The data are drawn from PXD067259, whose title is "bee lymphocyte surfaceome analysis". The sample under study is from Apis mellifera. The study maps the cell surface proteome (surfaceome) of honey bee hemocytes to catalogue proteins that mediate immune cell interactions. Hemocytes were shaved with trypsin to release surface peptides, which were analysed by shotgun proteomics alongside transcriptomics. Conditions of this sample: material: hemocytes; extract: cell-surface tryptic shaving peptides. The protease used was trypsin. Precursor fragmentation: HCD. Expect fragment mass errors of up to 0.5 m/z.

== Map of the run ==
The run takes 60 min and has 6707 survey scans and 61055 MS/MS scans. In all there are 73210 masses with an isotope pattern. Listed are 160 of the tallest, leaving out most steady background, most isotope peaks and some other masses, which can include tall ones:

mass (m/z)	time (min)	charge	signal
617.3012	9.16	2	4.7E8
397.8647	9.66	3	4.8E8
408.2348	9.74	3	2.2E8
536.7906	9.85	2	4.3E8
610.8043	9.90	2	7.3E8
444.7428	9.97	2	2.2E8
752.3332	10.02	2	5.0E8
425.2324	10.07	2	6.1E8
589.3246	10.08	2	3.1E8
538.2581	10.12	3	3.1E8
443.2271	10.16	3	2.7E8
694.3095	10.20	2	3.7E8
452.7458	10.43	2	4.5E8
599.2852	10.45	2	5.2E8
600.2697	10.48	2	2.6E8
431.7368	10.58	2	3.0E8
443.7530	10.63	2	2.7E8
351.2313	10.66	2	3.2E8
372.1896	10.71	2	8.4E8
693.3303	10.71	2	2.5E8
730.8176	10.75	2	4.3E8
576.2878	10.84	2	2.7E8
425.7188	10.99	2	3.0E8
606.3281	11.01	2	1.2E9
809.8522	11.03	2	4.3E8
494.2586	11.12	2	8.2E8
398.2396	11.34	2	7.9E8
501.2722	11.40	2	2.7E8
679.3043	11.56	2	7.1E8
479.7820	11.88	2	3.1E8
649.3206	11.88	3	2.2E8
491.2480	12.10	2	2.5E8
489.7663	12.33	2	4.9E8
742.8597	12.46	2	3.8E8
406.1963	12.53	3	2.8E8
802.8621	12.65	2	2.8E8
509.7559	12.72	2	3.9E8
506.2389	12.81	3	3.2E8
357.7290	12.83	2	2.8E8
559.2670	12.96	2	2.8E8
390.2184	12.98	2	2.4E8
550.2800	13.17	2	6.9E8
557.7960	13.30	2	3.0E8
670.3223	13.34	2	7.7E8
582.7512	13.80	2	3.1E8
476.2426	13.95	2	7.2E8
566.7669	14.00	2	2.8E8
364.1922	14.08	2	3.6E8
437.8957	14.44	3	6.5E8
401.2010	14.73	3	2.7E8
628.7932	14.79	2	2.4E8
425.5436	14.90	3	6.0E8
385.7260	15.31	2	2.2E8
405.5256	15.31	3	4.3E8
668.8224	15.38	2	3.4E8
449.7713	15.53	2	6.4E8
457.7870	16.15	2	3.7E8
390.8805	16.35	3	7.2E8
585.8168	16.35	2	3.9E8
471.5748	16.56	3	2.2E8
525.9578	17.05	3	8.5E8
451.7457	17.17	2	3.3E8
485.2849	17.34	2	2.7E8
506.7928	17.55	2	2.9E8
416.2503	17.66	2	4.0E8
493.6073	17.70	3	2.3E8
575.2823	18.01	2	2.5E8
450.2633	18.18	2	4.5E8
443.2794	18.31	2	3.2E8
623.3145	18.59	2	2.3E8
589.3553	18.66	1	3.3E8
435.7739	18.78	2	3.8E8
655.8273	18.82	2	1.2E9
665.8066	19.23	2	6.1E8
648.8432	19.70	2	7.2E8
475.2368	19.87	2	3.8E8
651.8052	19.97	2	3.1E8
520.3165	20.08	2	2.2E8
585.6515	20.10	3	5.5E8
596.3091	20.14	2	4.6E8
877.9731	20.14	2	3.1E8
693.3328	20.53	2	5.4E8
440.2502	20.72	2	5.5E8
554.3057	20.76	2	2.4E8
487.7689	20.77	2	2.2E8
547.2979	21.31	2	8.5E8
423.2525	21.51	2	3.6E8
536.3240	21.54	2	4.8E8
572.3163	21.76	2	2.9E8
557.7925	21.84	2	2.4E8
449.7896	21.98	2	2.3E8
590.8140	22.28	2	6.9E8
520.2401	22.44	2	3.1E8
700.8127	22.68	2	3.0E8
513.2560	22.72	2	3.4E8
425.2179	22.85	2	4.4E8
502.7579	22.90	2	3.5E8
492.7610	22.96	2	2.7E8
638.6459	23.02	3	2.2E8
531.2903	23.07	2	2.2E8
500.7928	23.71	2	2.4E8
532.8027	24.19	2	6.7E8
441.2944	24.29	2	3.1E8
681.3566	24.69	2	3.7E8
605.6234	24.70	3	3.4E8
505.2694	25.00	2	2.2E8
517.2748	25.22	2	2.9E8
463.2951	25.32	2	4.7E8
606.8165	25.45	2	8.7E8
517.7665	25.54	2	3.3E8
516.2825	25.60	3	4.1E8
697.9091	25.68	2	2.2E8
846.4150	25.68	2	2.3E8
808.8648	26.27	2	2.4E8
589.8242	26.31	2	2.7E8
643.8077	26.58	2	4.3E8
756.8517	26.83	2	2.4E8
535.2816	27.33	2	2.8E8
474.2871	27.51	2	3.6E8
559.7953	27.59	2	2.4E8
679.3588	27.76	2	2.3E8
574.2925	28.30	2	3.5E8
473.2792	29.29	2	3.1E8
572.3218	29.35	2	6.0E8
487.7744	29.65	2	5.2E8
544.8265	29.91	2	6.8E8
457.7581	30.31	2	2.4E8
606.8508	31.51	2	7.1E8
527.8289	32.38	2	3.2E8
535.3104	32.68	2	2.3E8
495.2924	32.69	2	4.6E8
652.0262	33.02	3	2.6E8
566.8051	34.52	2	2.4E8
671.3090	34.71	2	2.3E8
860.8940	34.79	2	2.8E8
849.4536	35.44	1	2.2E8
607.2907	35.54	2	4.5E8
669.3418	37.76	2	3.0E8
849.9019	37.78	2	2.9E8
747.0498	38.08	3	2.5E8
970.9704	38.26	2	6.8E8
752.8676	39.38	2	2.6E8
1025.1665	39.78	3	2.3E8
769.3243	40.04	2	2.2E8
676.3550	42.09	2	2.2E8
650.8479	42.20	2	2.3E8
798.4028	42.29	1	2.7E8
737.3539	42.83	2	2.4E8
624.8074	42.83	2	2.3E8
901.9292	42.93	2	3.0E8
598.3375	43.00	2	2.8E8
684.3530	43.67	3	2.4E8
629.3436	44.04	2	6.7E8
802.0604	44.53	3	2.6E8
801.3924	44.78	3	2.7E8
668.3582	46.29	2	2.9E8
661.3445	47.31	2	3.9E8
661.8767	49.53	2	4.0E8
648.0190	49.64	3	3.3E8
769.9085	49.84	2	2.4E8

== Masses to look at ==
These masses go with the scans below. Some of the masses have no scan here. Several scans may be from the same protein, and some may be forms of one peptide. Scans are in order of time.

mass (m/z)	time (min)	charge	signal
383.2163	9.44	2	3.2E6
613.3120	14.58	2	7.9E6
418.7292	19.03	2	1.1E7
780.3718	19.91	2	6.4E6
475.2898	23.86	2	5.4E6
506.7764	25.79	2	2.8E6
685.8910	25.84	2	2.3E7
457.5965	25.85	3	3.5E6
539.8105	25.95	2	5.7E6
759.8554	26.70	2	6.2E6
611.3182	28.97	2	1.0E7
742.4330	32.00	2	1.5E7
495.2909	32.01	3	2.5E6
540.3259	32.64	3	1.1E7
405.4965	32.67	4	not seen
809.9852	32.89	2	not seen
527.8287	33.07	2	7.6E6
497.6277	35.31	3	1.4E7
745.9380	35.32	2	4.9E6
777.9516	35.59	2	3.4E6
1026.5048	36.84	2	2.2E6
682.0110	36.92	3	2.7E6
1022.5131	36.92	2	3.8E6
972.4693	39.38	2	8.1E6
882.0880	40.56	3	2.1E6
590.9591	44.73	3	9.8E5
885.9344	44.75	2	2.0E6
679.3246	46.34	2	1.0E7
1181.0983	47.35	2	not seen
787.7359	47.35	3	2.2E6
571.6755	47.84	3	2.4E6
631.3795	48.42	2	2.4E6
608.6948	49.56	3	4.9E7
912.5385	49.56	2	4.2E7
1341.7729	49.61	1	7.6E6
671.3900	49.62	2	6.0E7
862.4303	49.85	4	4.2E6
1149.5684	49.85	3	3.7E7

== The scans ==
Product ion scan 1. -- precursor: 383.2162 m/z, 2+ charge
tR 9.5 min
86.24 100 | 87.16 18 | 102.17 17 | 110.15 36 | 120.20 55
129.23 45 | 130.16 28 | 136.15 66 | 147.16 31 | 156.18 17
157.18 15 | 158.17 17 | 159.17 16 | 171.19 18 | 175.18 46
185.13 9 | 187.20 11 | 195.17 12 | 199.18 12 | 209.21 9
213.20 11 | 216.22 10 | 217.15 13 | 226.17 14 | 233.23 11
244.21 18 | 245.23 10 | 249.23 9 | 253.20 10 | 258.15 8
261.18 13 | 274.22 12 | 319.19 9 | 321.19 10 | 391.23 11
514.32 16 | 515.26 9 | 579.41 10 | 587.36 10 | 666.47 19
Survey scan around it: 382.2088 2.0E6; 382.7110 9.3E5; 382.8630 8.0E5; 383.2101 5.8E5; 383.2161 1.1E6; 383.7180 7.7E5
Best candidate: VSGAIYR
Est. probability: 0.90
Other possibilities: n/a
Labelled peaks: 86.24 -> imm L/I, 136.15 -> imm Y, 175.18 -> y1, 666.47 -> y6, 244.21 -> b3, 158.17 -> y1-NH3, 226.17 -> b3-H2O, 187.20 -> b2, 216.22 -> a3, 321.19 -> y2-NH3, 579.41 -> y5

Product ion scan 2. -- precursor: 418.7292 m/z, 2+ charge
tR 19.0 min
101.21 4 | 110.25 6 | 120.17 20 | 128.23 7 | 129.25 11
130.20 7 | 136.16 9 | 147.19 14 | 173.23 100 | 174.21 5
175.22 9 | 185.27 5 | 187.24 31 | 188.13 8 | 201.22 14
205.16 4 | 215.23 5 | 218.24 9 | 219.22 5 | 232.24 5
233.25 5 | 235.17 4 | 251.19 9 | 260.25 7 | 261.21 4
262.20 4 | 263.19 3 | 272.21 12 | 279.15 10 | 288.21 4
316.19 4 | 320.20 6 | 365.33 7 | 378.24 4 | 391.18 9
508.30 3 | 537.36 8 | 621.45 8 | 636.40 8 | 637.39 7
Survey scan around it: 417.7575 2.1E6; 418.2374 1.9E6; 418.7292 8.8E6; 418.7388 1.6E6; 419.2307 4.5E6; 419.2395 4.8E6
Best candidate: SIVGDFAK
Est. probability: 0.98
Other possibilities: n/a
Labelled peaks: 173.23 -> a2, 120.17 -> imm F, 147.19 -> y1, 201.22 -> b2, 272.21 -> a3, 129.25 -> y1-H2O, 218.24 -> y2, 636.40 -> y6, 537.36 -> y5, 365.33 -> y3

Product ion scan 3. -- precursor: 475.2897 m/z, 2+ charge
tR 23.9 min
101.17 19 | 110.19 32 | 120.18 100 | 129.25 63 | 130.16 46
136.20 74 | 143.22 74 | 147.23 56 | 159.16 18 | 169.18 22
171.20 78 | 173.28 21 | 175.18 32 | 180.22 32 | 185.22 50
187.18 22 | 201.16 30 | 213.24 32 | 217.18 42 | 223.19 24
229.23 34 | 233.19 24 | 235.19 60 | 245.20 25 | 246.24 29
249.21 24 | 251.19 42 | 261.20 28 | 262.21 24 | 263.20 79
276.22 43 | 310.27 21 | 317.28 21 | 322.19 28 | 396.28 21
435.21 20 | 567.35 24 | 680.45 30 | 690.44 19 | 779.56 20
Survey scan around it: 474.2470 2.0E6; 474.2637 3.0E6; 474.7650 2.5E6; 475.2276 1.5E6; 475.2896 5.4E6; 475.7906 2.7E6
Best candidate: VAVLSYAVK
Est. probability: 0.95
Other possibilities: n/a
Labelled peaks: 171.20 -> b2, 136.20 -> imm Y, 143.22 -> a2, 129.25 -> y1-H2O, 147.23 -> y1, 680.45 -> y6, 246.24 -> y2, 567.35 -> y5, 317.28 -> y3, 779.56 -> y7

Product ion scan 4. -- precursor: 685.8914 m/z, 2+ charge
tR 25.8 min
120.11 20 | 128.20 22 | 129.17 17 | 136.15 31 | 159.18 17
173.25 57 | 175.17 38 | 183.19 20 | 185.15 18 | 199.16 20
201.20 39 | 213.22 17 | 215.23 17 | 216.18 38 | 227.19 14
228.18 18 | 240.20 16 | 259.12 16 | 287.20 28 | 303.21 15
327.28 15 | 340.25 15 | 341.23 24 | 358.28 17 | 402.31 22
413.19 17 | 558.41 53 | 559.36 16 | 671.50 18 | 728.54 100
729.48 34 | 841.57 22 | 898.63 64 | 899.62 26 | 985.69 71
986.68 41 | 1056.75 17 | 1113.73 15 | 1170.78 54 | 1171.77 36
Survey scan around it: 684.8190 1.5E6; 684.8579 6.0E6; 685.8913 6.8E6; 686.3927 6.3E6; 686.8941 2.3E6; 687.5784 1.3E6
Best candidate: VTGGASGLGLGVVQR
Est. probability: 0.99
Other possibilities: n/a
Labelled peaks: 728.54 -> y7, 985.69 -> y10, 898.63 -> y9, 173.25 -> a2, 1170.78 -> y13, 558.41 -> y5, 986.68 -> y10 M+1, 201.20 -> b2, 175.17 -> y1, 1171.77 -> y13 M+1, 729.48 -> y7 M+1, 287.20 -> a4, 899.62 -> y9 M+1, 841.57 -> y8, 402.31 -> y3, 183.19 -> b2-H2O, 671.50 -> y6, 1056.75 -> y11, 358.28 -> a5, 559.36 -> y5 M+1, 240.20 -> b3-H2O, 303.21 -> y2, 1113.73 -> y12

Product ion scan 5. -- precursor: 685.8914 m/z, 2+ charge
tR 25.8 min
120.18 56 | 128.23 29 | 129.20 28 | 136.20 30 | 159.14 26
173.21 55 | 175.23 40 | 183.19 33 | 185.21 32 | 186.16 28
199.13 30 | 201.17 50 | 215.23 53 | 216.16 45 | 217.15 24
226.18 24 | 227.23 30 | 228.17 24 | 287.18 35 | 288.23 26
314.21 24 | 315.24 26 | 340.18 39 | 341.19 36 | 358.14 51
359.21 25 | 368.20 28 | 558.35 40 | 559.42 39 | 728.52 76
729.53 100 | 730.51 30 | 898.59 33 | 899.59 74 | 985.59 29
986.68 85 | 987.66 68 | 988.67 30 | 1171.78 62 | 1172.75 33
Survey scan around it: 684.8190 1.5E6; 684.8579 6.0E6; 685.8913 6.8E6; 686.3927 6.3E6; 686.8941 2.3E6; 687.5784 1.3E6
The same precursor as scan 4 and at about the same time. The peaks in common include scan 4's b2, y1, y5, y7, y9 and y10.
Best candidate: VTGGASGLGLGVVQR
Est. probability: 0.99
Other possibilities: n/a
Labelled peaks: 728.52 -> y7, 173.21 -> a2, 201.17 -> b2, 175.23 -> y1, 558.35 -> y5, 287.18 -> a4, 183.19 -> b2-H2O, 898.59 -> y9, 985.59 -> y10, 368.20 -> b5-H2O, 315.24 -> b4

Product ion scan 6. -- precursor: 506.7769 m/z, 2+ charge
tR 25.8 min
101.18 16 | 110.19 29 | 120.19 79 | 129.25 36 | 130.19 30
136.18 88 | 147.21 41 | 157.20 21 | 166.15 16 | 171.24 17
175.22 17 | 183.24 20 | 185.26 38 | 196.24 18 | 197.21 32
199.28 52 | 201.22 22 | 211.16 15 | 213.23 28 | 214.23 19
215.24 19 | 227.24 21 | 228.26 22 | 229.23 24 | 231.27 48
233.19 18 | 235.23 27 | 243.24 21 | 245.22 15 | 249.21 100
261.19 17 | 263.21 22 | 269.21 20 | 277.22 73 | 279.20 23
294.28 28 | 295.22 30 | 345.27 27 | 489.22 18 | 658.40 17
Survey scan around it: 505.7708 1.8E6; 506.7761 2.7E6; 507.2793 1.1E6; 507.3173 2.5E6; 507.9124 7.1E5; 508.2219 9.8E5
Best candidate: QLINSYFK
Est. probability: 0.35
Other possibilities: n/a
Labelled peaks: 136.18 -> imm Y, 120.19 -> imm F, 147.21 -> y1, 294.28 -> y2, 658.40 -> y5, 101.18 -> a1

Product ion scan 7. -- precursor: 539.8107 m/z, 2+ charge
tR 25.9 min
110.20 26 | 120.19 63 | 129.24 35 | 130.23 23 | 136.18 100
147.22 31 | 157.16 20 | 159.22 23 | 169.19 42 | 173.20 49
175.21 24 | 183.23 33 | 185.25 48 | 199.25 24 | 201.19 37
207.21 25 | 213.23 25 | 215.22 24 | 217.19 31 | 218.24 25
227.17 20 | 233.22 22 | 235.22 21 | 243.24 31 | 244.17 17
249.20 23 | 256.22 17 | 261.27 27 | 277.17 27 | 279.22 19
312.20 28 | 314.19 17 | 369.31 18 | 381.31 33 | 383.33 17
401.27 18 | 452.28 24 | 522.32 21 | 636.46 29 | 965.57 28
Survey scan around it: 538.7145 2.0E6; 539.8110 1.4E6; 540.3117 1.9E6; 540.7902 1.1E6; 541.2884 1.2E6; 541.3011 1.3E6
Best candidate: ISEIALAYAK
Est. probability: 0.99
Other possibilities: n/a
Labelled peaks: 136.18 -> imm Y, 173.20 -> a2, 201.19 -> b2, 129.24 -> y1-H2O, 183.23 -> b2-H2O, 381.31 -> y3, 147.22 -> y1, 636.46 -> y6, 312.20 -> b3-H2O, 965.57 -> y9, 218.24 -> y2, 452.28 -> y4

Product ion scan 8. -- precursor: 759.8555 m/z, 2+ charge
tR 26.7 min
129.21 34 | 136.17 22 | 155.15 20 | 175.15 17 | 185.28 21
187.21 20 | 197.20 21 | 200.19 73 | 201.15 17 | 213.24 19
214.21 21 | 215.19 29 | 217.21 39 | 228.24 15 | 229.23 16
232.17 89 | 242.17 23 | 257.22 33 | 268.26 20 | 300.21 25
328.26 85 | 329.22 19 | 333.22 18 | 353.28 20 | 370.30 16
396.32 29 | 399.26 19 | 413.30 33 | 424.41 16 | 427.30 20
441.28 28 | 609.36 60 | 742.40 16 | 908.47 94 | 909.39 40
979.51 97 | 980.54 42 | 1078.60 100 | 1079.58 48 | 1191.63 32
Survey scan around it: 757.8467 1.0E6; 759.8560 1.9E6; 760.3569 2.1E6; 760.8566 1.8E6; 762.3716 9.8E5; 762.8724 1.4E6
Best candidate: AGAQIVAPSDMMDGR
Est. probability: 0.99
Other possibilities: n/a
Labelled peaks: 1078.60 -> y10, 979.51 -> y9, 908.47 -> y8, 232.17 -> y2, 328.26 -> b4, 200.19 -> b3, 609.36 -> y5, 1079.58 -> y10 M+1, 980.54 -> y9 M+1, 909.39 -> y8 M+1, 129.21 -> b2, 1191.63 -> y11, 215.19 -> y2-NH3, 441.28 -> b5, 300.21 -> a4, 214.21 -> y2-H2O, 175.15 -> y1, 424.41 -> b5-NH3

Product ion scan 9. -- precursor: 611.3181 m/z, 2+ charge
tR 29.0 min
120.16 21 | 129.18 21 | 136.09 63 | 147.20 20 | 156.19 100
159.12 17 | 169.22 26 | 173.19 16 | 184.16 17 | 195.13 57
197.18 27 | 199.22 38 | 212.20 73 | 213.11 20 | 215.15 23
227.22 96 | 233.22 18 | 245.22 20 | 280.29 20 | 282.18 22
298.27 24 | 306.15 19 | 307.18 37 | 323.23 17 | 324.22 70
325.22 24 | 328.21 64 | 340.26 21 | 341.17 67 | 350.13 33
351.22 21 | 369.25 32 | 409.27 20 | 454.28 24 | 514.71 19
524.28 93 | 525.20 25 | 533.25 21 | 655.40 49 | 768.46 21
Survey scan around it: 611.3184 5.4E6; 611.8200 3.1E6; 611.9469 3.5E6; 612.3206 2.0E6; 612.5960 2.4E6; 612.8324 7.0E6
Best candidate: NPEIIMPVTAH
Est. probability: 0.99
Other possibilities: n/a
Labelled peaks: 156.19 -> y1, 227.22 -> y2, 524.28 -> y5, 212.20 -> b2, 324.22 -> b3-NH3, 341.17 -> b3, 328.21 -> y3, 195.13 -> b2-NH3, 655.40 -> y6, 525.20 -> y5 M+1, 454.28 -> b4, 768.46 -> y7, 409.27 -> y4-H2O, 184.16 -> a2, 323.23 -> b3-H2O

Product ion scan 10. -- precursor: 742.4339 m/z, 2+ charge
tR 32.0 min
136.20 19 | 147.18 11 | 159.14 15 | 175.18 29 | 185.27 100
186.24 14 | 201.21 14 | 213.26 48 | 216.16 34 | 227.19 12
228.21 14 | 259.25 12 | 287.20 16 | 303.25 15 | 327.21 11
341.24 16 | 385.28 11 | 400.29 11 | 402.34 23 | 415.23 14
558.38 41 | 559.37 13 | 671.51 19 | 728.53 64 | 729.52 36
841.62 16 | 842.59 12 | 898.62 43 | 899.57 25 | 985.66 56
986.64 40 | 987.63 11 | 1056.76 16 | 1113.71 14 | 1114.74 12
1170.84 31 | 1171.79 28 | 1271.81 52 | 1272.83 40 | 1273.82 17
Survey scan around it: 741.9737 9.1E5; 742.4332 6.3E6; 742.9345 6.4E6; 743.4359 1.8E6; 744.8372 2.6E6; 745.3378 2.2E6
Compared with scan 4, this peptide measures about 113.09 Da heavier. Shared peaks include scan 4's y6, y7, y8, y9, y10, y11, y12 and y13.
Best candidate: LVTGGASGLGLGVVQR
Est. probability: 0.99
Other possibilities: n/a
Labelled peaks: 185.27 -> a2, 728.53 -> y7, 985.66 -> y10, 1271.81 -> y14, 213.26 -> b2, 898.62 -> y9, 558.38 -> y5, 1272.83 -> y14 M+1, 986.64 -> y10 M+1, 729.52 -> y7 M+1, 1170.84 -> y13, 175.18 -> y1, 1171.79 -> y13 M+1, 899.57 -> y9 M+1, 402.34 -> y3, 671.51 -> y6, 841.62 -> y8, 1056.76 -> y11, 303.25 -> y2, 1113.71 -> y12, 559.37 -> y5 M+1, 1114.74 -> y12 M+1, 400.29 -> a5, 385.28 -> y3-NH3

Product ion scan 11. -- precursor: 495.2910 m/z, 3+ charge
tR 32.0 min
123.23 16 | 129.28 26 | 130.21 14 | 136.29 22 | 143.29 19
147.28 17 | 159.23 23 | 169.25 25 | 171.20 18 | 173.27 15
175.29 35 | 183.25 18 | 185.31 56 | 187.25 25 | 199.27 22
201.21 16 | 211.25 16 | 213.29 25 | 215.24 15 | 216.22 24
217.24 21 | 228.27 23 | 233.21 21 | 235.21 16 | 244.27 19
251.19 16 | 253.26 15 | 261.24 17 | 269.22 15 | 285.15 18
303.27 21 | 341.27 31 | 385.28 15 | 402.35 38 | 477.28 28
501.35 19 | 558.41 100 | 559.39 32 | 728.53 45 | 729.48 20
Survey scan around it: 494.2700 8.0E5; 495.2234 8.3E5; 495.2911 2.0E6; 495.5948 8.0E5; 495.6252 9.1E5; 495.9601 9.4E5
Same neutral mass as scan 10, at another charge and at about the same time. Recurring here: scan 10's b2, y1, y2, y3, y5 and y7.
Best candidate: LVTGGASGLGLGVVQR
Est. probability: 0.90
Other possibilities: n/a
Labelled peaks: 558.41 -> y5, 185.31 -> a2, 728.53 -> y7, 402.35 -> y3, 175.29 -> y1, 559.39 -> y5 M+1, 213.29 -> b2, 303.27 -> y2, 729.48 -> y7 M+1, 501.35 -> y4, 385.28 -> y3-NH3

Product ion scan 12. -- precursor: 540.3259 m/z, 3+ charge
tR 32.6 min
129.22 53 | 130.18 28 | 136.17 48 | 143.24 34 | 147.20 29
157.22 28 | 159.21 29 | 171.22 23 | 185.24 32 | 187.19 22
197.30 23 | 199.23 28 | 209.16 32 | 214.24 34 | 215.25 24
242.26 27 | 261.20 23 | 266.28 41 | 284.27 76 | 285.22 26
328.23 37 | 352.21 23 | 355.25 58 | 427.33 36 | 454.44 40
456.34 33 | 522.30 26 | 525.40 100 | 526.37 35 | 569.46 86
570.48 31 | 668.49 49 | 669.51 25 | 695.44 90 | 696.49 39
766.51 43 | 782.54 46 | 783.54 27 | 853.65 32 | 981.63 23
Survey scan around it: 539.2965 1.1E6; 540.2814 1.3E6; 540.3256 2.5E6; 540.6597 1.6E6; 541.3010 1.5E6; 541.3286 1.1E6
Best candidate: KLDVIVNAAGIAVAHK
Est. probability: 0.99
Other possibilities: n/a
Labelled peaks: 525.40 -> y5, 695.44 -> y7, 569.46 -> b5, 284.27 -> y2, 355.25 -> y3, 129.22 -> y1-H2O, 668.49 -> b6 or b14(2+), 782.54 -> b7, 766.51 -> y8, 266.28 -> y2-H2O, 454.44 -> y4, 696.49 -> y7 M+1, 427.33 -> b8(2+), 526.37 -> y5 M+1, 214.24 -> a2, 456.34 -> b4, 853.65 -> b8, 570.48 -> b5 M+1, 147.20 -> y1, 242.26 -> b2, 783.54 -> b7 M+1, 981.63 -> b10

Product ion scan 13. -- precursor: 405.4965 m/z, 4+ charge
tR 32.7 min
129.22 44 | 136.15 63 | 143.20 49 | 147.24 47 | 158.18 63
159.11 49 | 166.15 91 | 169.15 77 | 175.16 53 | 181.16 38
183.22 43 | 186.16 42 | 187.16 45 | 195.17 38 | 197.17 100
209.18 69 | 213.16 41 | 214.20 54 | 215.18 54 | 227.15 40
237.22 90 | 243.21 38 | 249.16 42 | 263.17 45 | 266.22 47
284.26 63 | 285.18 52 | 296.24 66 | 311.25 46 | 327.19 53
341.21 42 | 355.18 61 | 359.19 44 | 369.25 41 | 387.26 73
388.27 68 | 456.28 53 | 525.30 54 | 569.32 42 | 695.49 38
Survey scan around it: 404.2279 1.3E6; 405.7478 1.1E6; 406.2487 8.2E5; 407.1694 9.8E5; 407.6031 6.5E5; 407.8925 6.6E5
The same neutral mass as scan 12, at another charge and at about the same time. Recurring here: scan 12's b4, b5, y1, y2, y3, y5 and y7.
Best candidate: KLDVIVNAAGIAVAHK
Est. probability: 0.99
Other possibilities: n/a
Labelled peaks: 284.26 -> y2, 355.18 -> y3, 525.30 -> y5, 214.20 -> a2, 456.28 -> b4, 147.24 -> y1, 569.32 -> b5, 695.49 -> y7

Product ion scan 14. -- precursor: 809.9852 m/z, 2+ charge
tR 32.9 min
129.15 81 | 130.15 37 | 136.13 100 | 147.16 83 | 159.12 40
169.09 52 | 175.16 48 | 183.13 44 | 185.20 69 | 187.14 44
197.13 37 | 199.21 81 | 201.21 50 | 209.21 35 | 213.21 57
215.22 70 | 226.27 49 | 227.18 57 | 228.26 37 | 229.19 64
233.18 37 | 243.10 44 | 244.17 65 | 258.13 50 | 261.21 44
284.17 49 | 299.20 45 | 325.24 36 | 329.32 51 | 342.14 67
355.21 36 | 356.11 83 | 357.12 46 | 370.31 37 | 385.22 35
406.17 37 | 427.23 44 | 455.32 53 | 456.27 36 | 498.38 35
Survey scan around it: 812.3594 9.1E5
Same neutral mass as scan 12, at another charge and at about the same time. Recurring here: scan 12's y1, y2 and y3.
Best candidate: KLDVIVNAAGIAVAHK
Est. probability: 0.90
Other possibilities: n/a
Labelled peaks: 147.16 -> y1, 329.32 -> a3, 284.17 -> y2, 355.21 -> y3

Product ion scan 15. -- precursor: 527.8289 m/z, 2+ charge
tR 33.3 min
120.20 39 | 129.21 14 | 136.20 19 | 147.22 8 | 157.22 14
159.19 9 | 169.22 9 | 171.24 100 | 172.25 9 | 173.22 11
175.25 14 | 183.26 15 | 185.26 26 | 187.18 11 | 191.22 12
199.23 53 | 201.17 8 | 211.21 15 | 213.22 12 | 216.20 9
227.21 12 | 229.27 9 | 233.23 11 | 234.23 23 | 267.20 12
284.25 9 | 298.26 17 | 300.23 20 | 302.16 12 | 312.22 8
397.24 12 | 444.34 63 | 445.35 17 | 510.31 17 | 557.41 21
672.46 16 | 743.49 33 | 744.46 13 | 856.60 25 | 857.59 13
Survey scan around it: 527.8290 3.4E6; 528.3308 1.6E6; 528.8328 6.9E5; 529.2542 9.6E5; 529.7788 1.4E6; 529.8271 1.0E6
Best candidate: VVIADLPISK
Est. probability: 0.99
Other possibilities: n/a
Labelled peaks: 171.24 -> a2, 444.34 -> y4, 199.23 -> b2, 743.49 -> y7, 856.60 -> y8, 234.23 -> y2, 557.41 -> y5, 445.35 -> y4 M+1, 672.46 -> y6, 129.21 -> y1-H2O, 744.46 -> y7 M+1, 857.59 -> y8 M+1, 284.25 -> a3, 216.20 -> y2-H2O, 312.22 -> b3, 147.22 -> y1

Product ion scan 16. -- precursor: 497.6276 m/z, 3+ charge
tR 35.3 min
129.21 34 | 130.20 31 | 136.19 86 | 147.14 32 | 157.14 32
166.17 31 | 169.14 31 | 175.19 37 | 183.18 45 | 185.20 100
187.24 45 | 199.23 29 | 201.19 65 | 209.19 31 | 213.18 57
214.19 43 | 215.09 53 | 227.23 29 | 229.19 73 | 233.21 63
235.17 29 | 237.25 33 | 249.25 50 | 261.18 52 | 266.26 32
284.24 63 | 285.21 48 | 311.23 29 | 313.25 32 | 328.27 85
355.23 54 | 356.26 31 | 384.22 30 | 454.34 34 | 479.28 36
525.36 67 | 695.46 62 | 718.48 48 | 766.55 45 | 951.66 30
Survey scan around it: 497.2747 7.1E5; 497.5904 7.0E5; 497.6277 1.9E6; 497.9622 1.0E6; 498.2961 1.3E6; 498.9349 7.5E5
Compared with scan 14, this peptide measures about 128.09 Da lighter. Recurring here: scan 14's y1, y2 and y3.
Best candidate: LDVIVNAAGIAVAHK
Est. probability: 0.99
Other possibilities: n/a
Labelled peaks: 328.27 -> b3, 229.19 -> b2, 525.36 -> y5, 201.19 -> a2, 284.24 -> y2, 695.46 -> y7, 355.23 -> y3, 766.55 -> y8, 454.34 -> y4, 147.14 -> y1, 266.26 -> y2-H2O, 384.22 -> y8(2+), 951.66 -> y10, 311.23 -> b3-NH3, 227.23 -> y7-NH3(3+) or y4(2+)

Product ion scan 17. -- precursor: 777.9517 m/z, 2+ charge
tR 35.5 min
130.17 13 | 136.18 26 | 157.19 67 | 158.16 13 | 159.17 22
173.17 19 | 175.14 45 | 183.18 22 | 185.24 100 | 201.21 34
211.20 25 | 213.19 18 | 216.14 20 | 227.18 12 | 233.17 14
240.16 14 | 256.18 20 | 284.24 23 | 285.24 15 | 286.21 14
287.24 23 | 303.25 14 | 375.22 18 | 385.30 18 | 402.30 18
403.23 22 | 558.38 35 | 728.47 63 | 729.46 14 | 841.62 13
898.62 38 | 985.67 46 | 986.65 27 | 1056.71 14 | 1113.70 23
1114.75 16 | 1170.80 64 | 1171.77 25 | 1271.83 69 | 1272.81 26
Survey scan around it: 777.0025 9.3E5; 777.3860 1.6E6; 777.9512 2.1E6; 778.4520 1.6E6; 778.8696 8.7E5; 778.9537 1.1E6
Relative to scan 10, this peptide measures about 71.04 Da heavier. Recurring here: that scan's y7, y8, y9, y10, y11, y12, y13 and y14. Moved by the same mass: scan 10's b2 to 284.24 (b3 here).
Best candidate: ALVTGGASGLGLGVVQR
Est. probability: 0.99
Other possibilities: n/a
Labelled peaks: 185.24 -> b2, 1271.83 -> y14, 157.19 -> a2 or y1-H2O, 1170.80 -> y13, 728.47 -> y7, 985.67 -> y10, 175.14 -> y1, 898.62 -> y9, 558.38 -> y5, 986.65 -> y10 M+1, 1272.81 -> y14 M+1, 1171.77 -> y13 M+1, 284.24 -> b3, 1113.70 -> y12, 256.18 -> a3, 402.30 -> y3, 385.30 -> b4, 1114.75 -> y12 M+1, 729.46 -> y7 M+1, 1056.71 -> y11, 303.25 -> y2, 841.62 -> y8

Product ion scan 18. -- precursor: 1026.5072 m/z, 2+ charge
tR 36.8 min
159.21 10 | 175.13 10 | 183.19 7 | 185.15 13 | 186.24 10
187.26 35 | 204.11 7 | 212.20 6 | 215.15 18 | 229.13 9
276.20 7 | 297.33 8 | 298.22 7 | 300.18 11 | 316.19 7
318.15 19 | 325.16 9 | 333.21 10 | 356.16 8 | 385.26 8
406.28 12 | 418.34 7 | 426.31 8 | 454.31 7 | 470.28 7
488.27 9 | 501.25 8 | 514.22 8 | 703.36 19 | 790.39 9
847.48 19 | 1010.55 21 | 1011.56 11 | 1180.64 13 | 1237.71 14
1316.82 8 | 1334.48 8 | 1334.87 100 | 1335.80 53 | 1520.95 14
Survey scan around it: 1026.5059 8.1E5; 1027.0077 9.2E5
Best candidate: TITTDWPGGIYGSPTVSGSR
Est. probability: 0.99
Other possibilities: n/a
Labelled peaks: 1334.87 -> y14, 1335.80 -> y14 M+1, 187.26 -> a2, 1010.55 -> y10, 703.36 -> y7, 847.48 -> y9, 215.15 -> b2, 1237.71 -> y13, 1520.95 -> y15, 1180.64 -> y12, 406.28 -> y4, 1011.56 -> y10 M+1, 175.13 -> y1, 159.21 -> imm W, 488.27 -> y5-NH3, 790.39 -> y8, 514.22 -> b5-H2O, 1316.82 -> y14-H2O, 316.19 -> b3

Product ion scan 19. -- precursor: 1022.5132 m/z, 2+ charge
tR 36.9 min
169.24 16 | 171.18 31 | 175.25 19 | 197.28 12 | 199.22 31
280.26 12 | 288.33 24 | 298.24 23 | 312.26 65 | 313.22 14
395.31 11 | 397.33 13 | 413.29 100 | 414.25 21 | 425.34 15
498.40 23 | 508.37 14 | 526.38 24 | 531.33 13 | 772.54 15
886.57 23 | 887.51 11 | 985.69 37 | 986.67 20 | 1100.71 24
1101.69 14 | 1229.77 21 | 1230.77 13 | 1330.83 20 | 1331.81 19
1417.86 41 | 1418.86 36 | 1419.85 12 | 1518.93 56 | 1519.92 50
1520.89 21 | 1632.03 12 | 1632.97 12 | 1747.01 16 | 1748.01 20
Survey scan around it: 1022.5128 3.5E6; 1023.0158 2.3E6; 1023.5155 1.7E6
Best candidate: TPVDITSTEDVNGAINEIR
Est. probability: 0.99
Other possibilities: n/a
Labelled peaks: 413.29 -> b4, 1518.93 -> y14, 1519.92 -> y14 M+1, 1417.86 -> y13, 985.69 -> y9, 1418.86 -> y13 M+1, 199.22 -> b2, 171.18 -> a2, 288.33 -> y2, 526.38 -> b5, 1100.71 -> y10, 498.40 -> a5, 886.57 -> y8, 298.24 -> b3, 414.25 -> b4 M+1, 1229.77 -> y11, 1748.01 -> y16 M+1, 1330.83 -> y12, 986.67 -> y9 M+1, 175.25 -> y1, 1331.81 -> y12 M+1, 1747.01 -> y16, 772.54 -> y7, 1101.69 -> y10 M+1, 508.37 -> b5-H2O, 531.33 -> y4, 1230.77 -> y11 M+1, 1632.97 -> y15 M+1, 1632.03 -> y15, 280.26 -> b3-H2O, 395.31 -> b4-H2O, 887.51 -> y8 M+1

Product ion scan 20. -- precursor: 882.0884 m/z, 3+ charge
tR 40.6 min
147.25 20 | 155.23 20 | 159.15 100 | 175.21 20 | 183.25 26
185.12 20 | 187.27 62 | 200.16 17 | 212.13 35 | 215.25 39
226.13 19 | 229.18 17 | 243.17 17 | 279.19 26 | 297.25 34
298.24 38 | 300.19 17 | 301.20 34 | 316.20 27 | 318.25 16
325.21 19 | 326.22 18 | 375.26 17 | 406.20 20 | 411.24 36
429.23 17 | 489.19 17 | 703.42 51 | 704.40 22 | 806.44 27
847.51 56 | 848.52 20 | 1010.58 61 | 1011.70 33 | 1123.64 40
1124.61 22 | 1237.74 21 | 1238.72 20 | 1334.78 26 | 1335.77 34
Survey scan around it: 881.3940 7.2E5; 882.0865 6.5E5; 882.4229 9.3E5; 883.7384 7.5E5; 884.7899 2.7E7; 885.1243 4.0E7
Best candidate: HYQYTITTDWPGGIYGSPTVSGSR isolated at M+1
Est. probability: 0.90
Other possibilities: n/a
Labelled peaks: 159.15 -> imm W, 1010.58 -> y10, 847.51 -> y9, 703.42 -> y7, 1123.64 -> y11, 215.25 -> b3(2+), 411.24 -> b3-H2O, 301.20 -> b2, 1011.70 -> y10 M+1, 806.44 -> b6, 1334.78 -> y14, 704.40 -> y7 M+1, 1124.61 -> y11 M+1, 1237.74 -> y13, 1238.72 -> y13 M+1, 175.21 -> y1, 406.20 -> y4, 848.52 -> y9 M+1, 429.23 -> b3

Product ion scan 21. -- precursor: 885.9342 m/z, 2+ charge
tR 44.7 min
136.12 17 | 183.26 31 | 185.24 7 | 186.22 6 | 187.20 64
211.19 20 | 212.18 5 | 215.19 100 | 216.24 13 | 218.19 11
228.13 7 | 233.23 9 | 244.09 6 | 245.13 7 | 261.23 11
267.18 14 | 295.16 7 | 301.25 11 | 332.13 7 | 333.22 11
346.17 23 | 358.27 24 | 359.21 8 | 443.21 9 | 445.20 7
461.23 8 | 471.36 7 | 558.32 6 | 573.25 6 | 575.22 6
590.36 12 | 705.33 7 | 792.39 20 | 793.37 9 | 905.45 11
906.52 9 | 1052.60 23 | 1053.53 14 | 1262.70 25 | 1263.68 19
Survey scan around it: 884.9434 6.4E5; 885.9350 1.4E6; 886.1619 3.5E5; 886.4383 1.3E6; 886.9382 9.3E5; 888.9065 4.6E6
Best candidate: TLMYPIFISDEQDAK
Est. probability: 0.99
Other possibilities: n/a
Labelled peaks: 215.19 -> b2, 187.20 -> a2, 1262.70 -> y11, 1052.60 -> y9, 346.17 -> b3, 792.39 -> y7, 1263.68 -> y11 M+1, 136.12 -> imm Y, 1053.53 -> y9 M+1, 590.36 -> y5, 218.19 -> y2, 905.45 -> y8, 333.22 -> y3, 793.37 -> y7 M+1, 443.21 -> y4-H2O, 461.23 -> y4, 705.33 -> y6, 573.25 -> y5-NH3

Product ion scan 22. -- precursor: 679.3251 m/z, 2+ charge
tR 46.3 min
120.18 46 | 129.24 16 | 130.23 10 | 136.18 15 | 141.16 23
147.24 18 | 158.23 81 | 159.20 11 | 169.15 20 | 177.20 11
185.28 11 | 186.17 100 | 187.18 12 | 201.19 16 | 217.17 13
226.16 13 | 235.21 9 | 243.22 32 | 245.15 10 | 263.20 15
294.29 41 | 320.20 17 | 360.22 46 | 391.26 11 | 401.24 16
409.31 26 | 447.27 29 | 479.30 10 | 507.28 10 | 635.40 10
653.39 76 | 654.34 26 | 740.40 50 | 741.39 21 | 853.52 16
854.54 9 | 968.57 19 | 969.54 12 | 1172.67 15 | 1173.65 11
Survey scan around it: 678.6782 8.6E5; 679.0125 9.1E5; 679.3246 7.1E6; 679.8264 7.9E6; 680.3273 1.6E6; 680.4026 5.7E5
Best candidate: NAGFDISPFDFK
Est. probability: 0.99
Other possibilities: n/a
Labelled peaks: 186.17 -> b2, 158.23 -> a2, 653.39 -> y5, 740.40 -> y6, 120.18 -> imm F, 294.29 -> y2, 243.22 -> b3, 654.34 -> y5 M+1, 409.31 -> y3, 741.39 -> y6 M+1, 169.15 -> b2-NH3, 968.57 -> y8, 147.24 -> y1, 129.24 -> y1-H2O, 853.52 -> y7, 1172.67 -> y10, 226.16 -> b3-NH3, 969.54 -> y8 M+1, 391.26 -> y3-H2O, 1173.65 -> y10 M+1, 635.40 -> y5-H2O, 854.54 -> y7 M+1

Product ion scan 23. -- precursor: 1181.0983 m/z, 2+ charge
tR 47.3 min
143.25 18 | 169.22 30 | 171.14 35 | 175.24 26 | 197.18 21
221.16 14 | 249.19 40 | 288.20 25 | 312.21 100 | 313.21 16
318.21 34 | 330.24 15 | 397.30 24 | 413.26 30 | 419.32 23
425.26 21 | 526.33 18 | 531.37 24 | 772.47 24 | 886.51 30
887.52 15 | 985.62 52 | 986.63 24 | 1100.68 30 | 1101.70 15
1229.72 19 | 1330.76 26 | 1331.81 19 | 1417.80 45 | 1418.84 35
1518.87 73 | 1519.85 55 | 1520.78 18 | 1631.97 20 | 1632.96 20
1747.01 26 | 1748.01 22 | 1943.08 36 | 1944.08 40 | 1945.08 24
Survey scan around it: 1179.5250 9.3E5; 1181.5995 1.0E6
Against scan 19, the neutral mass is about 317.17 Da heavier. Shared peaks include that scan's y9, y10, y11, y12, y13, y14, y15 and y16.
Best candidate: AVFTPVDITSTEDVNGAINEIR
Est. probability: 0.99
Other possibilities: n/a
Labelled peaks: 1518.87 -> y14, 1519.85 -> y14 M+1, 985.62 -> y9, 1417.80 -> y13, 1944.08 -> y18 M+1, 1943.08 -> y18, 171.14 -> b2, 1418.84 -> y13 M+1, 318.21 -> b3, 886.51 -> y8, 1100.68 -> y10, 175.24 -> y1, 1747.01 -> y16, 1330.76 -> y12, 288.20 -> y2, 1945.08 -> b19, 531.37 -> y4, 986.63 -> y9 M+1, 772.47 -> y7, 419.32 -> b4, 1748.01 -> y16 M+1, 1631.97 -> y15, 1632.96 -> y15 M+1, 1229.72 -> y11, 1331.81 -> y12 M+1, 143.25 -> a2, 1101.70 -> y10 M+1, 887.52 -> y8 M+1

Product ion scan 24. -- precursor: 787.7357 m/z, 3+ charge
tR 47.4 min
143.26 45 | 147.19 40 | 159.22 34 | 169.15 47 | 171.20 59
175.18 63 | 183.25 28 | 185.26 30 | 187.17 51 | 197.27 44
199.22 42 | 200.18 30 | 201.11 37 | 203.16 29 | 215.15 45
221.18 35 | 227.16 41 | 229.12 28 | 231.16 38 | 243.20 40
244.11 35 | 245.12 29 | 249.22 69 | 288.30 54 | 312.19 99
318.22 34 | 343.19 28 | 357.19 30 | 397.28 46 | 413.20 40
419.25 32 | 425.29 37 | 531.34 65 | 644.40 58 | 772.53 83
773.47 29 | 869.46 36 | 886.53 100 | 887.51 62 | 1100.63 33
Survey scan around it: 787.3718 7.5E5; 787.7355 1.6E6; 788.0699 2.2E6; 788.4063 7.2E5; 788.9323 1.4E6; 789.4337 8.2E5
Same neutral mass as scan 23, in a different charge state and at about the same time. Recurring here: scan 23's b3, b4, y1, y2, y4, y7, y8 and y10.
Best candidate: AVFTPVDITSTEDVNGAINEIR
Est. probability: 0.90
Other possibilities: n/a
Labelled peaks: 886.53 -> y8, 772.53 -> y7, 531.34 -> y4, 175.18 -> y1, 887.51 -> y8 M+1, 171.20 -> b2, 644.40 -> y5, 288.30 -> y2, 143.26 -> a2, 318.22 -> b3, 1100.63 -> y10, 419.25 -> b4, 773.47 -> y7 M+1

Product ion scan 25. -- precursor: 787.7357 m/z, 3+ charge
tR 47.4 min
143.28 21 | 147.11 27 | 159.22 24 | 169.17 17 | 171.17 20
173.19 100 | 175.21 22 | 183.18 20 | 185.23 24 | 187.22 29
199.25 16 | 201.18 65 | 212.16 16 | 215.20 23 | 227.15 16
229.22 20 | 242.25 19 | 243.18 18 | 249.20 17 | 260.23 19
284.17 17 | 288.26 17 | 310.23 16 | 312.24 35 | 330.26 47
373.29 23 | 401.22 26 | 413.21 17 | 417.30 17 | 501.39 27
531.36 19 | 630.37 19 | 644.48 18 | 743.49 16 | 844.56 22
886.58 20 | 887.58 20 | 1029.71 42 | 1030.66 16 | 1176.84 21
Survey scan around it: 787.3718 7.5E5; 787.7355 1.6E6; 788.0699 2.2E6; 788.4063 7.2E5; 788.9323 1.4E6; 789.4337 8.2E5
Same precursor as scan 24 and at about the same time. Shared peaks include that scan's b2, y1, y2, y4, y5 and y8.
Best candidate: AVFTPVDITSTEDVNGAINEIR
Est. probability: 0.90
Other possibilities: n/a
Labelled peaks: 401.22 -> b4-H2O, 175.21 -> y1, 143.28 -> a2, 171.17 -> b2, 886.58 -> y8, 531.36 -> y4, 644.48 -> y5, 288.26 -> y2, 417.30 -> y3

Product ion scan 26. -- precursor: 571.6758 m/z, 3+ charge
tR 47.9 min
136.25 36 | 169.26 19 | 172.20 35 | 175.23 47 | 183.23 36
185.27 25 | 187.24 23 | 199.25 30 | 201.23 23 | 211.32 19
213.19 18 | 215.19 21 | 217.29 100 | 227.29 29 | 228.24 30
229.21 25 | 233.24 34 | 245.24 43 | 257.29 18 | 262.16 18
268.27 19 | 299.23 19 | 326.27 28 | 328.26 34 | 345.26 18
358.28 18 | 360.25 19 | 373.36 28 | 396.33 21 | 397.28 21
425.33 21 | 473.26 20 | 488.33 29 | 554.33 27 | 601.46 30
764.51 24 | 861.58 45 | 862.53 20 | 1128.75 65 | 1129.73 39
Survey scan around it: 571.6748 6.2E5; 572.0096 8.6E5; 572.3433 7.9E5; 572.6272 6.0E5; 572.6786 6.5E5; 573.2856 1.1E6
Best candidate: MLIVKPGLPYLDVVR
Est. probability: 0.99
Other possibilities: n/a
Labelled peaks: 217.29 -> a2, 1128.75 -> y10, 175.23 -> y1, 861.58 -> y7, 245.24 -> b2, 1129.73 -> y10 M+1, 136.25 -> imm Y, 601.46 -> y5, 227.29 -> b2-H2O, 488.33 -> y4, 373.36 -> y3, 764.51 -> y6, 187.24 -> y3(2+), 862.53 -> y7 M+1, 358.28 -> b3, 257.29 -> y2-NH3

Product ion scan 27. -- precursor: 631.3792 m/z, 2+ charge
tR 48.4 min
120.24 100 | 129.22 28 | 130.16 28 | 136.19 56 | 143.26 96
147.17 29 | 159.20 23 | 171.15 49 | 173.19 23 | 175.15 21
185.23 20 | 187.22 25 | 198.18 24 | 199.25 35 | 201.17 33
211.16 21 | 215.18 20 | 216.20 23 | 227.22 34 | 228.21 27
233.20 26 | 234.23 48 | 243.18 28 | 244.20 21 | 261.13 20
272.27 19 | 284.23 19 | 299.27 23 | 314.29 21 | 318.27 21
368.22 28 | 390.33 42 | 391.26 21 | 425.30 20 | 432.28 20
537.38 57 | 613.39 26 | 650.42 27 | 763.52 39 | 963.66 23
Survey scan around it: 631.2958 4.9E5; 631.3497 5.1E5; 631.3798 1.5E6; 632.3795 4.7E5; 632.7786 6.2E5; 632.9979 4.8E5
Best candidate: GLQSILLFGVSK
Est. probability: 0.99
Other possibilities: n/a
Labelled peaks: 120.24 -> imm F, 143.26 -> a2, 537.38 -> y5, 171.15 -> b2, 234.23 -> y2, 390.33 -> y4, 763.52 -> y7, 147.17 -> y1, 129.22 -> y1-H2O, 368.22 -> b4-H2O, 650.42 -> y6, 216.20 -> y2-H2O, 299.27 -> b3, 963.66 -> y9

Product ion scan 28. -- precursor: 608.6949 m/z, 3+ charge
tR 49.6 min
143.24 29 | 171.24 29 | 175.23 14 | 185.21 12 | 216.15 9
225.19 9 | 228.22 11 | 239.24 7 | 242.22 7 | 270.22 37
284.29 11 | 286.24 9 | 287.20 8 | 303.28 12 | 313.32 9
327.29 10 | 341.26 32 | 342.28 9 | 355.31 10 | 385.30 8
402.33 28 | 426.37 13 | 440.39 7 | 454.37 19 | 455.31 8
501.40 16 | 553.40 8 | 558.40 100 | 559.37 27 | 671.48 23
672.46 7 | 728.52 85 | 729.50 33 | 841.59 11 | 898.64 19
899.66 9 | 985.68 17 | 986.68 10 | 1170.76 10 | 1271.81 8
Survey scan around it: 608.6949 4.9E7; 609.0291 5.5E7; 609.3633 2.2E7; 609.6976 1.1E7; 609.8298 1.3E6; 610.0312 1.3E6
Against scan 17, the neutral mass is about 269.17 Da heavier. The peaks in common include scan 17's y3, y5, y7, y8, y9, y10, y13 and y14. Shifted by that mass: that scan's b2 to 454.37 (b5 here), b3 to 553.40 (b6 here).
Best candidate: GLVALVTGGASGLGLGVVQR
Est. probability: 0.99
Other possibilities: n/a
Labelled peaks: 558.40 -> y5, 728.52 -> y7, 270.22 -> b3, 729.50 -> y7 M+1, 341.26 -> b4, 143.24 -> a2, 171.24 -> b2, 402.33 -> y3, 559.37 -> y5 M+1, 671.48 -> y6, 898.64 -> y9, 454.37 -> b5, 985.68 -> y10, 501.40 -> y4, 175.23 -> y1, 426.37 -> a5, 303.28 -> y2, 841.59 -> y8, 986.68 -> y10 M+1, 1170.76 -> y13, 286.24 -> y2-NH3, 899.66 -> y9 M+1, 313.32 -> a4, 385.30 -> y3-NH3, 553.40 -> b6, 455.31 -> b5 M+1, 1271.81 -> y14, 672.46 -> y6 M+1, 242.22 -> a3

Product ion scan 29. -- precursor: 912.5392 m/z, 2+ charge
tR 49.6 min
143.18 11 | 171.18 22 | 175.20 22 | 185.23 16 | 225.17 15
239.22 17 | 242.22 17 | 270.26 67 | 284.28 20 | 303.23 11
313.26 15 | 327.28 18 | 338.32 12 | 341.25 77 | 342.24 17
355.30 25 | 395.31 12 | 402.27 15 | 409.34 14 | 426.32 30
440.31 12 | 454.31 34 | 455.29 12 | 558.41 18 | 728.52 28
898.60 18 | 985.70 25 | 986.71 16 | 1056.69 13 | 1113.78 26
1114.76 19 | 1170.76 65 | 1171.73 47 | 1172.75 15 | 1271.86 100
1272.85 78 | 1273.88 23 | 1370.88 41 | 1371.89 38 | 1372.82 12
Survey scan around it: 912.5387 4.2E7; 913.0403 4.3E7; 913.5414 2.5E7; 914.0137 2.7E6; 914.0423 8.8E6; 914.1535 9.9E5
The same neutral mass as scan 28, at another charge and at about the same time. The peaks in common include scan 28's y2, y3, y5, y7, y9, y10, y13 and y14.
Best candidate: GLVALVTGGASGLGLGVVQR
Est. probability: 0.99
Other possibilities: n/a
Labelled peaks: 1271.86 -> y14, 1272.85 -> y14 M+1, 341.25 -> b4, 270.26 -> b3, 1170.76 -> y13, 1171.73 -> y13 M+1, 1370.88 -> y15, 1371.89 -> y15 M+1, 454.31 -> b5, 426.32 -> a5, 728.52 -> y7, 1113.78 -> y12, 985.70 -> y10, 171.18 -> b2, 175.20 -> y1, 1114.76 -> y12 M+1, 558.41 -> y5, 898.60 -> y9, 242.22 -> a3, 986.71 -> y10 M+1, 402.27 -> y3, 313.26 -> a4, 1056.69 -> y11, 455.29 -> b5 M+1, 303.23 -> y2, 143.18 -> a2

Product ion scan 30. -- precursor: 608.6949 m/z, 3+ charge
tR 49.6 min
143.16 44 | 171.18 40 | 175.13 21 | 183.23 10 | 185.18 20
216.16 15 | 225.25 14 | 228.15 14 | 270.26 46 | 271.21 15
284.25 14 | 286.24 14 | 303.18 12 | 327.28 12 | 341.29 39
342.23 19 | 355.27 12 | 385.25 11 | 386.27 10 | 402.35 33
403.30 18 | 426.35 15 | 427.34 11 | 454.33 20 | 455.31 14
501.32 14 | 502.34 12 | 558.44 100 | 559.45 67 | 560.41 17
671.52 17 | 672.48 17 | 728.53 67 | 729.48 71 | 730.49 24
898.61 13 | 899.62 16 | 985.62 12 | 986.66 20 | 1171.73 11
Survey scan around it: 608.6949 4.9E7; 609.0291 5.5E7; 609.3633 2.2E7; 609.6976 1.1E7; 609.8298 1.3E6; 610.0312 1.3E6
Same precursor as scan 28 and at about the same time. Recurring here: that scan's y2, y3, y4, y5, y6, y7, y9 and y10.
Best candidate: GLVALVTGGASGLGLGVVQR
Est. probability: 0.99
Other possibilities: n/a
Labelled peaks: 558.44 -> y5, 728.53 -> y7, 270.26 -> b3, 143.16 -> a2, 171.18 -> b2, 341.29 -> b4, 402.35 -> y3, 175.13 -> y1, 454.33 -> b5, 671.52 -> y6, 426.35 -> a5, 286.24 -> y2-NH3, 501.32 -> y4, 898.61 -> y9, 303.18 -> y2, 985.62 -> y10, 385.25 -> y3-NH3

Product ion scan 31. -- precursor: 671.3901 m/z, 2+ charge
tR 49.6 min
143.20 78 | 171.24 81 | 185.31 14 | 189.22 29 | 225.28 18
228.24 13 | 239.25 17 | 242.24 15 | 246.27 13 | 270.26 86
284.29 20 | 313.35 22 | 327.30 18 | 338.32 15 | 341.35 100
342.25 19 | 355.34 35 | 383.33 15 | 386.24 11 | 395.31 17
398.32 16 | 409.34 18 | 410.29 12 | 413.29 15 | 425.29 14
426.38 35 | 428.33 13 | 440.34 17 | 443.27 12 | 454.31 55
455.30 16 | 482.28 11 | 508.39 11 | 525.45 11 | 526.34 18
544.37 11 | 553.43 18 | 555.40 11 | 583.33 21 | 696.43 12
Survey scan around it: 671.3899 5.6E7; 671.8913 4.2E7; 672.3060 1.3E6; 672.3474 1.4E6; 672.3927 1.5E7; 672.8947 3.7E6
Relative to scan 28, this peptide measures about 482.30 Da lighter. Recurring here: scan 28's b2, b3, b4, b5 and b6. Shifted by that mass: scan 28's y6 to 189.22 (y2 here), y7 to 246.27 (y3 here).
Best candidate: GLVALVTGGASGLGLG
Est. probability: 0.90
Other possibilities: n/a
Labelled peaks: 341.35 -> b4, 270.26 -> b3, 171.24 -> b2, 143.20 -> a2, 454.31 -> b5, 426.38 -> a5, 189.22 -> y2, 313.35 -> a4, 553.43 -> b6, 455.30 -> b5 M+1, 398.32 -> y5-H2O, 242.24 -> a3, 246.27 -> y3, 228.24 -> y3-H2O, 525.45 -> a6

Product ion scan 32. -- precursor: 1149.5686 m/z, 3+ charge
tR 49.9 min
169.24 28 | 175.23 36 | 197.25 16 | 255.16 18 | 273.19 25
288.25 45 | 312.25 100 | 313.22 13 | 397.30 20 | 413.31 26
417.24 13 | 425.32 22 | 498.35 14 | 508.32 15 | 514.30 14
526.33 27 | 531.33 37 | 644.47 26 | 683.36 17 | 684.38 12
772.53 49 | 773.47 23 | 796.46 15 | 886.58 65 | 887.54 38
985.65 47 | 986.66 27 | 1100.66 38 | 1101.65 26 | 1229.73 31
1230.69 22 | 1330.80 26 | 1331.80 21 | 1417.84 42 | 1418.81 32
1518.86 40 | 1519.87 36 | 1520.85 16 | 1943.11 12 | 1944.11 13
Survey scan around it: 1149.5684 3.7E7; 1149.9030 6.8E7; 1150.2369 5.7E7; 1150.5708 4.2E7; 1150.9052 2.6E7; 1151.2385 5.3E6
Compared with scan 24, the neutral mass is about 1085.50 Da heavier. Recurring here: that scan's y1, y2, y4, y5, y7, y8 and y10.
Best candidate: GNTIANELGESAVFTPVDITSTEDVNGAINEIR
Est. probability: 0.90
Other possibilities: n/a
Labelled peaks: 886.58 -> y8, 772.53 -> y7, 985.65 -> y9, 288.25 -> y2, 1417.84 -> y13, 1518.86 -> y14, 1100.66 -> y10, 887.54 -> y8 M+1, 531.33 -> y4, 1519.87 -> y14 M+1, 175.23 -> y1, 1418.81 -> y13 M+1, 1229.73 -> y11, 986.66 -> y9 M+1, 1330.80 -> y12, 644.47 -> y5, 1101.65 -> y10 M+1, 273.19 -> b3, 773.47 -> y7 M+1, 1230.69 -> y11 M+1, 1331.80 -> y12 M+1, 255.16 -> b3-H2O, 683.36 -> b7-NH3, 796.46 -> b8-NH3, 514.30 -> y4-NH3, 1944.11 -> y18 M+1, 417.24 -> y3, 1943.11 -> y18

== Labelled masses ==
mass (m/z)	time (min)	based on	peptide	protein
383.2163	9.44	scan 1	VSGAIYR	sphinganine-1-phosphate aldolase (A0A7M7GS11)
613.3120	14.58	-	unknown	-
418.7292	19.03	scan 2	SIVGDFAK	sphinganine-1-phosphate aldolase (A0A7M7GS11)
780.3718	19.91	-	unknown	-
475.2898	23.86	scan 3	VAVLSYAVK	Delta-aminolevulinic acid dehydratase (A0A7M7GSZ8)
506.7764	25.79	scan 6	QLINSYFK (only a guess)	sphinganine-1-phosphate aldolase (A0A7M7GS11), if the peptide is right
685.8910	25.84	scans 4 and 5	VTGGASGLGLGVVQR	3-hydroxyacyl-CoA dehydrogenase type-2 (A0A7M7G1R7)
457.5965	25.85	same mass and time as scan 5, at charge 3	VTGGASGLGLGVVQR	3-hydroxyacyl-CoA dehydrogenase type-2 (A0A7M7G1R7)
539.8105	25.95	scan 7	ISEIALAYAK	Delta-aminolevulinic acid dehydratase (A0A7M7GSZ8)
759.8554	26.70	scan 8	AGAQIVAPSDMMDGR	Delta-aminolevulinic acid dehydratase (A0A7M7GSZ8)
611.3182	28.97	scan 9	NPEIIMPVTAH	sphinganine-1-phosphate aldolase (A0A7M7GS11)
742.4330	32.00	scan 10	LVTGGASGLGLGVVQR	3-hydroxyacyl-CoA dehydrogenase type-2 (A0A7M7G1R7)
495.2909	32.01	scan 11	LVTGGASGLGLGVVQR	3-hydroxyacyl-CoA dehydrogenase type-2 (A0A7M7G1R7)
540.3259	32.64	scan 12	KLDVIVNAAGIAVAHK	3-hydroxyacyl-CoA dehydrogenase type-2 (A0A7M7G1R7)
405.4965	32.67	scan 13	KLDVIVNAAGIAVAHK	3-hydroxyacyl-CoA dehydrogenase type-2 (A0A7M7G1R7)
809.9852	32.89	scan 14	KLDVIVNAAGIAVAHK	3-hydroxyacyl-CoA dehydrogenase type-2 (A0A7M7G1R7)
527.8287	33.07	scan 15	VVIADLPISK	3-hydroxyacyl-CoA dehydrogenase type-2 (A0A7M7G1R7)
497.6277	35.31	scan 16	LDVIVNAAGIAVAHK	3-hydroxyacyl-CoA dehydrogenase type-2 (A0A7M7G1R7)
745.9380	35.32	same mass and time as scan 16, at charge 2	LDVIVNAAGIAVAHK	3-hydroxyacyl-CoA dehydrogenase type-2 (A0A7M7G1R7)
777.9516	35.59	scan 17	ALVTGGASGLGLGVVQR	3-hydroxyacyl-CoA dehydrogenase type-2 (A0A7M7G1R7)
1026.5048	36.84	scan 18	TITTDWPGGIYGSPTVSGSR	sphinganine-1-phosphate aldolase (A0A7M7GS11)
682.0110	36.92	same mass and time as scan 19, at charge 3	TPVDITSTEDVNGAINEIR	3-hydroxyacyl-CoA dehydrogenase type-2 (A0A7M7G1R7)
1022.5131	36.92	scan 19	TPVDITSTEDVNGAINEIR	3-hydroxyacyl-CoA dehydrogenase type-2 (A0A7M7G1R7)
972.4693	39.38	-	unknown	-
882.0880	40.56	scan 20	HYQYTITTDWPGGIYGSPTVSGSR isolated at M+1	sphinganine-1-phosphate aldolase (A0A7M7GS11)
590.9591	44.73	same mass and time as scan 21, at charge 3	TLMYPIFISDEQDAK	Delta-aminolevulinic acid dehydratase (A0A7M7GSZ8)
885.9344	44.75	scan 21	TLMYPIFISDEQDAK	Delta-aminolevulinic acid dehydratase (A0A7M7GSZ8)
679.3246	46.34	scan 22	NAGFDISPFDFK	sphinganine-1-phosphate aldolase (A0A7M7GS11)
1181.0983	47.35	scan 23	AVFTPVDITSTEDVNGAINEIR	3-hydroxyacyl-CoA dehydrogenase type-2 (A0A7M7G1R7)
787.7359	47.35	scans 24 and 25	AVFTPVDITSTEDVNGAINEIR	3-hydroxyacyl-CoA dehydrogenase type-2 (A0A7M7G1R7)
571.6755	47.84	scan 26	MLIVKPGLPYLDVVR	Delta-aminolevulinic acid dehydratase (A0A7M7GSZ8)
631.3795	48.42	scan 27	GLQSILLFGVSK	Delta-aminolevulinic acid dehydratase (A0A7M7GSZ8)
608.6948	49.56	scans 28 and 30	GLVALVTGGASGLGLGVVQR	3-hydroxyacyl-CoA dehydrogenase type-2 (A0A7M7G1R7)
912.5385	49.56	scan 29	GLVALVTGGASGLGLGVVQR	3-hydroxyacyl-CoA dehydrogenase type-2 (A0A7M7G1R7)
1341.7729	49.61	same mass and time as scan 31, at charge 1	GLVALVTGGASGLGLG	3-hydroxyacyl-CoA dehydrogenase type-2 (A0A7M7G1R7)
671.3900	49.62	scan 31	GLVALVTGGASGLGLG	3-hydroxyacyl-CoA dehydrogenase type-2 (A0A7M7G1R7)
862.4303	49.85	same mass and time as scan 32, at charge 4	GNTIANELGESAVFTPVDITSTEDVNGAINEIR	3-hydroxyacyl-CoA dehydrogenase type-2 (A0A7M7G1R7)
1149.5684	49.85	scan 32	GNTIANELGESAVFTPVDITSTEDVNGAINEIR	3-hydroxyacyl-CoA dehydrogenase type-2 (A0A7M7G1R7)

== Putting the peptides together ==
- Scans 1, 2, 9, 18, 20 and 22: 6 peptides of sphinganine-1-phosphate aldolase (551593, A0A7M7GS11). These scans cover residues 129-135, 217-227, 314-325, 358-381 and 521-528 of its 549 residues. Scan 6 may belong here too.
- Scans 3, 7, 8, 21, 26 and 27: 6 peptides of Delta-aminolevulinic acid dehydratase (413708, A0A7M7GSZ8). These scans cover residues 50-64, 92-103, 170-194, 211-219 and 268-282 of its 353 residues.
- Scans 4, 5, 10, 11, 12, 13, 14, 15, 16, 17, 19, 23, 24, 25, 28, 29, 30, 31 and 32: 11 peptides of 3-hydroxyacyl-CoA dehydrogenase type-2 (725274, A0A7M7G1R7). These scans cover residues 3-22, 30-72 and 77-92 of its 254 residues.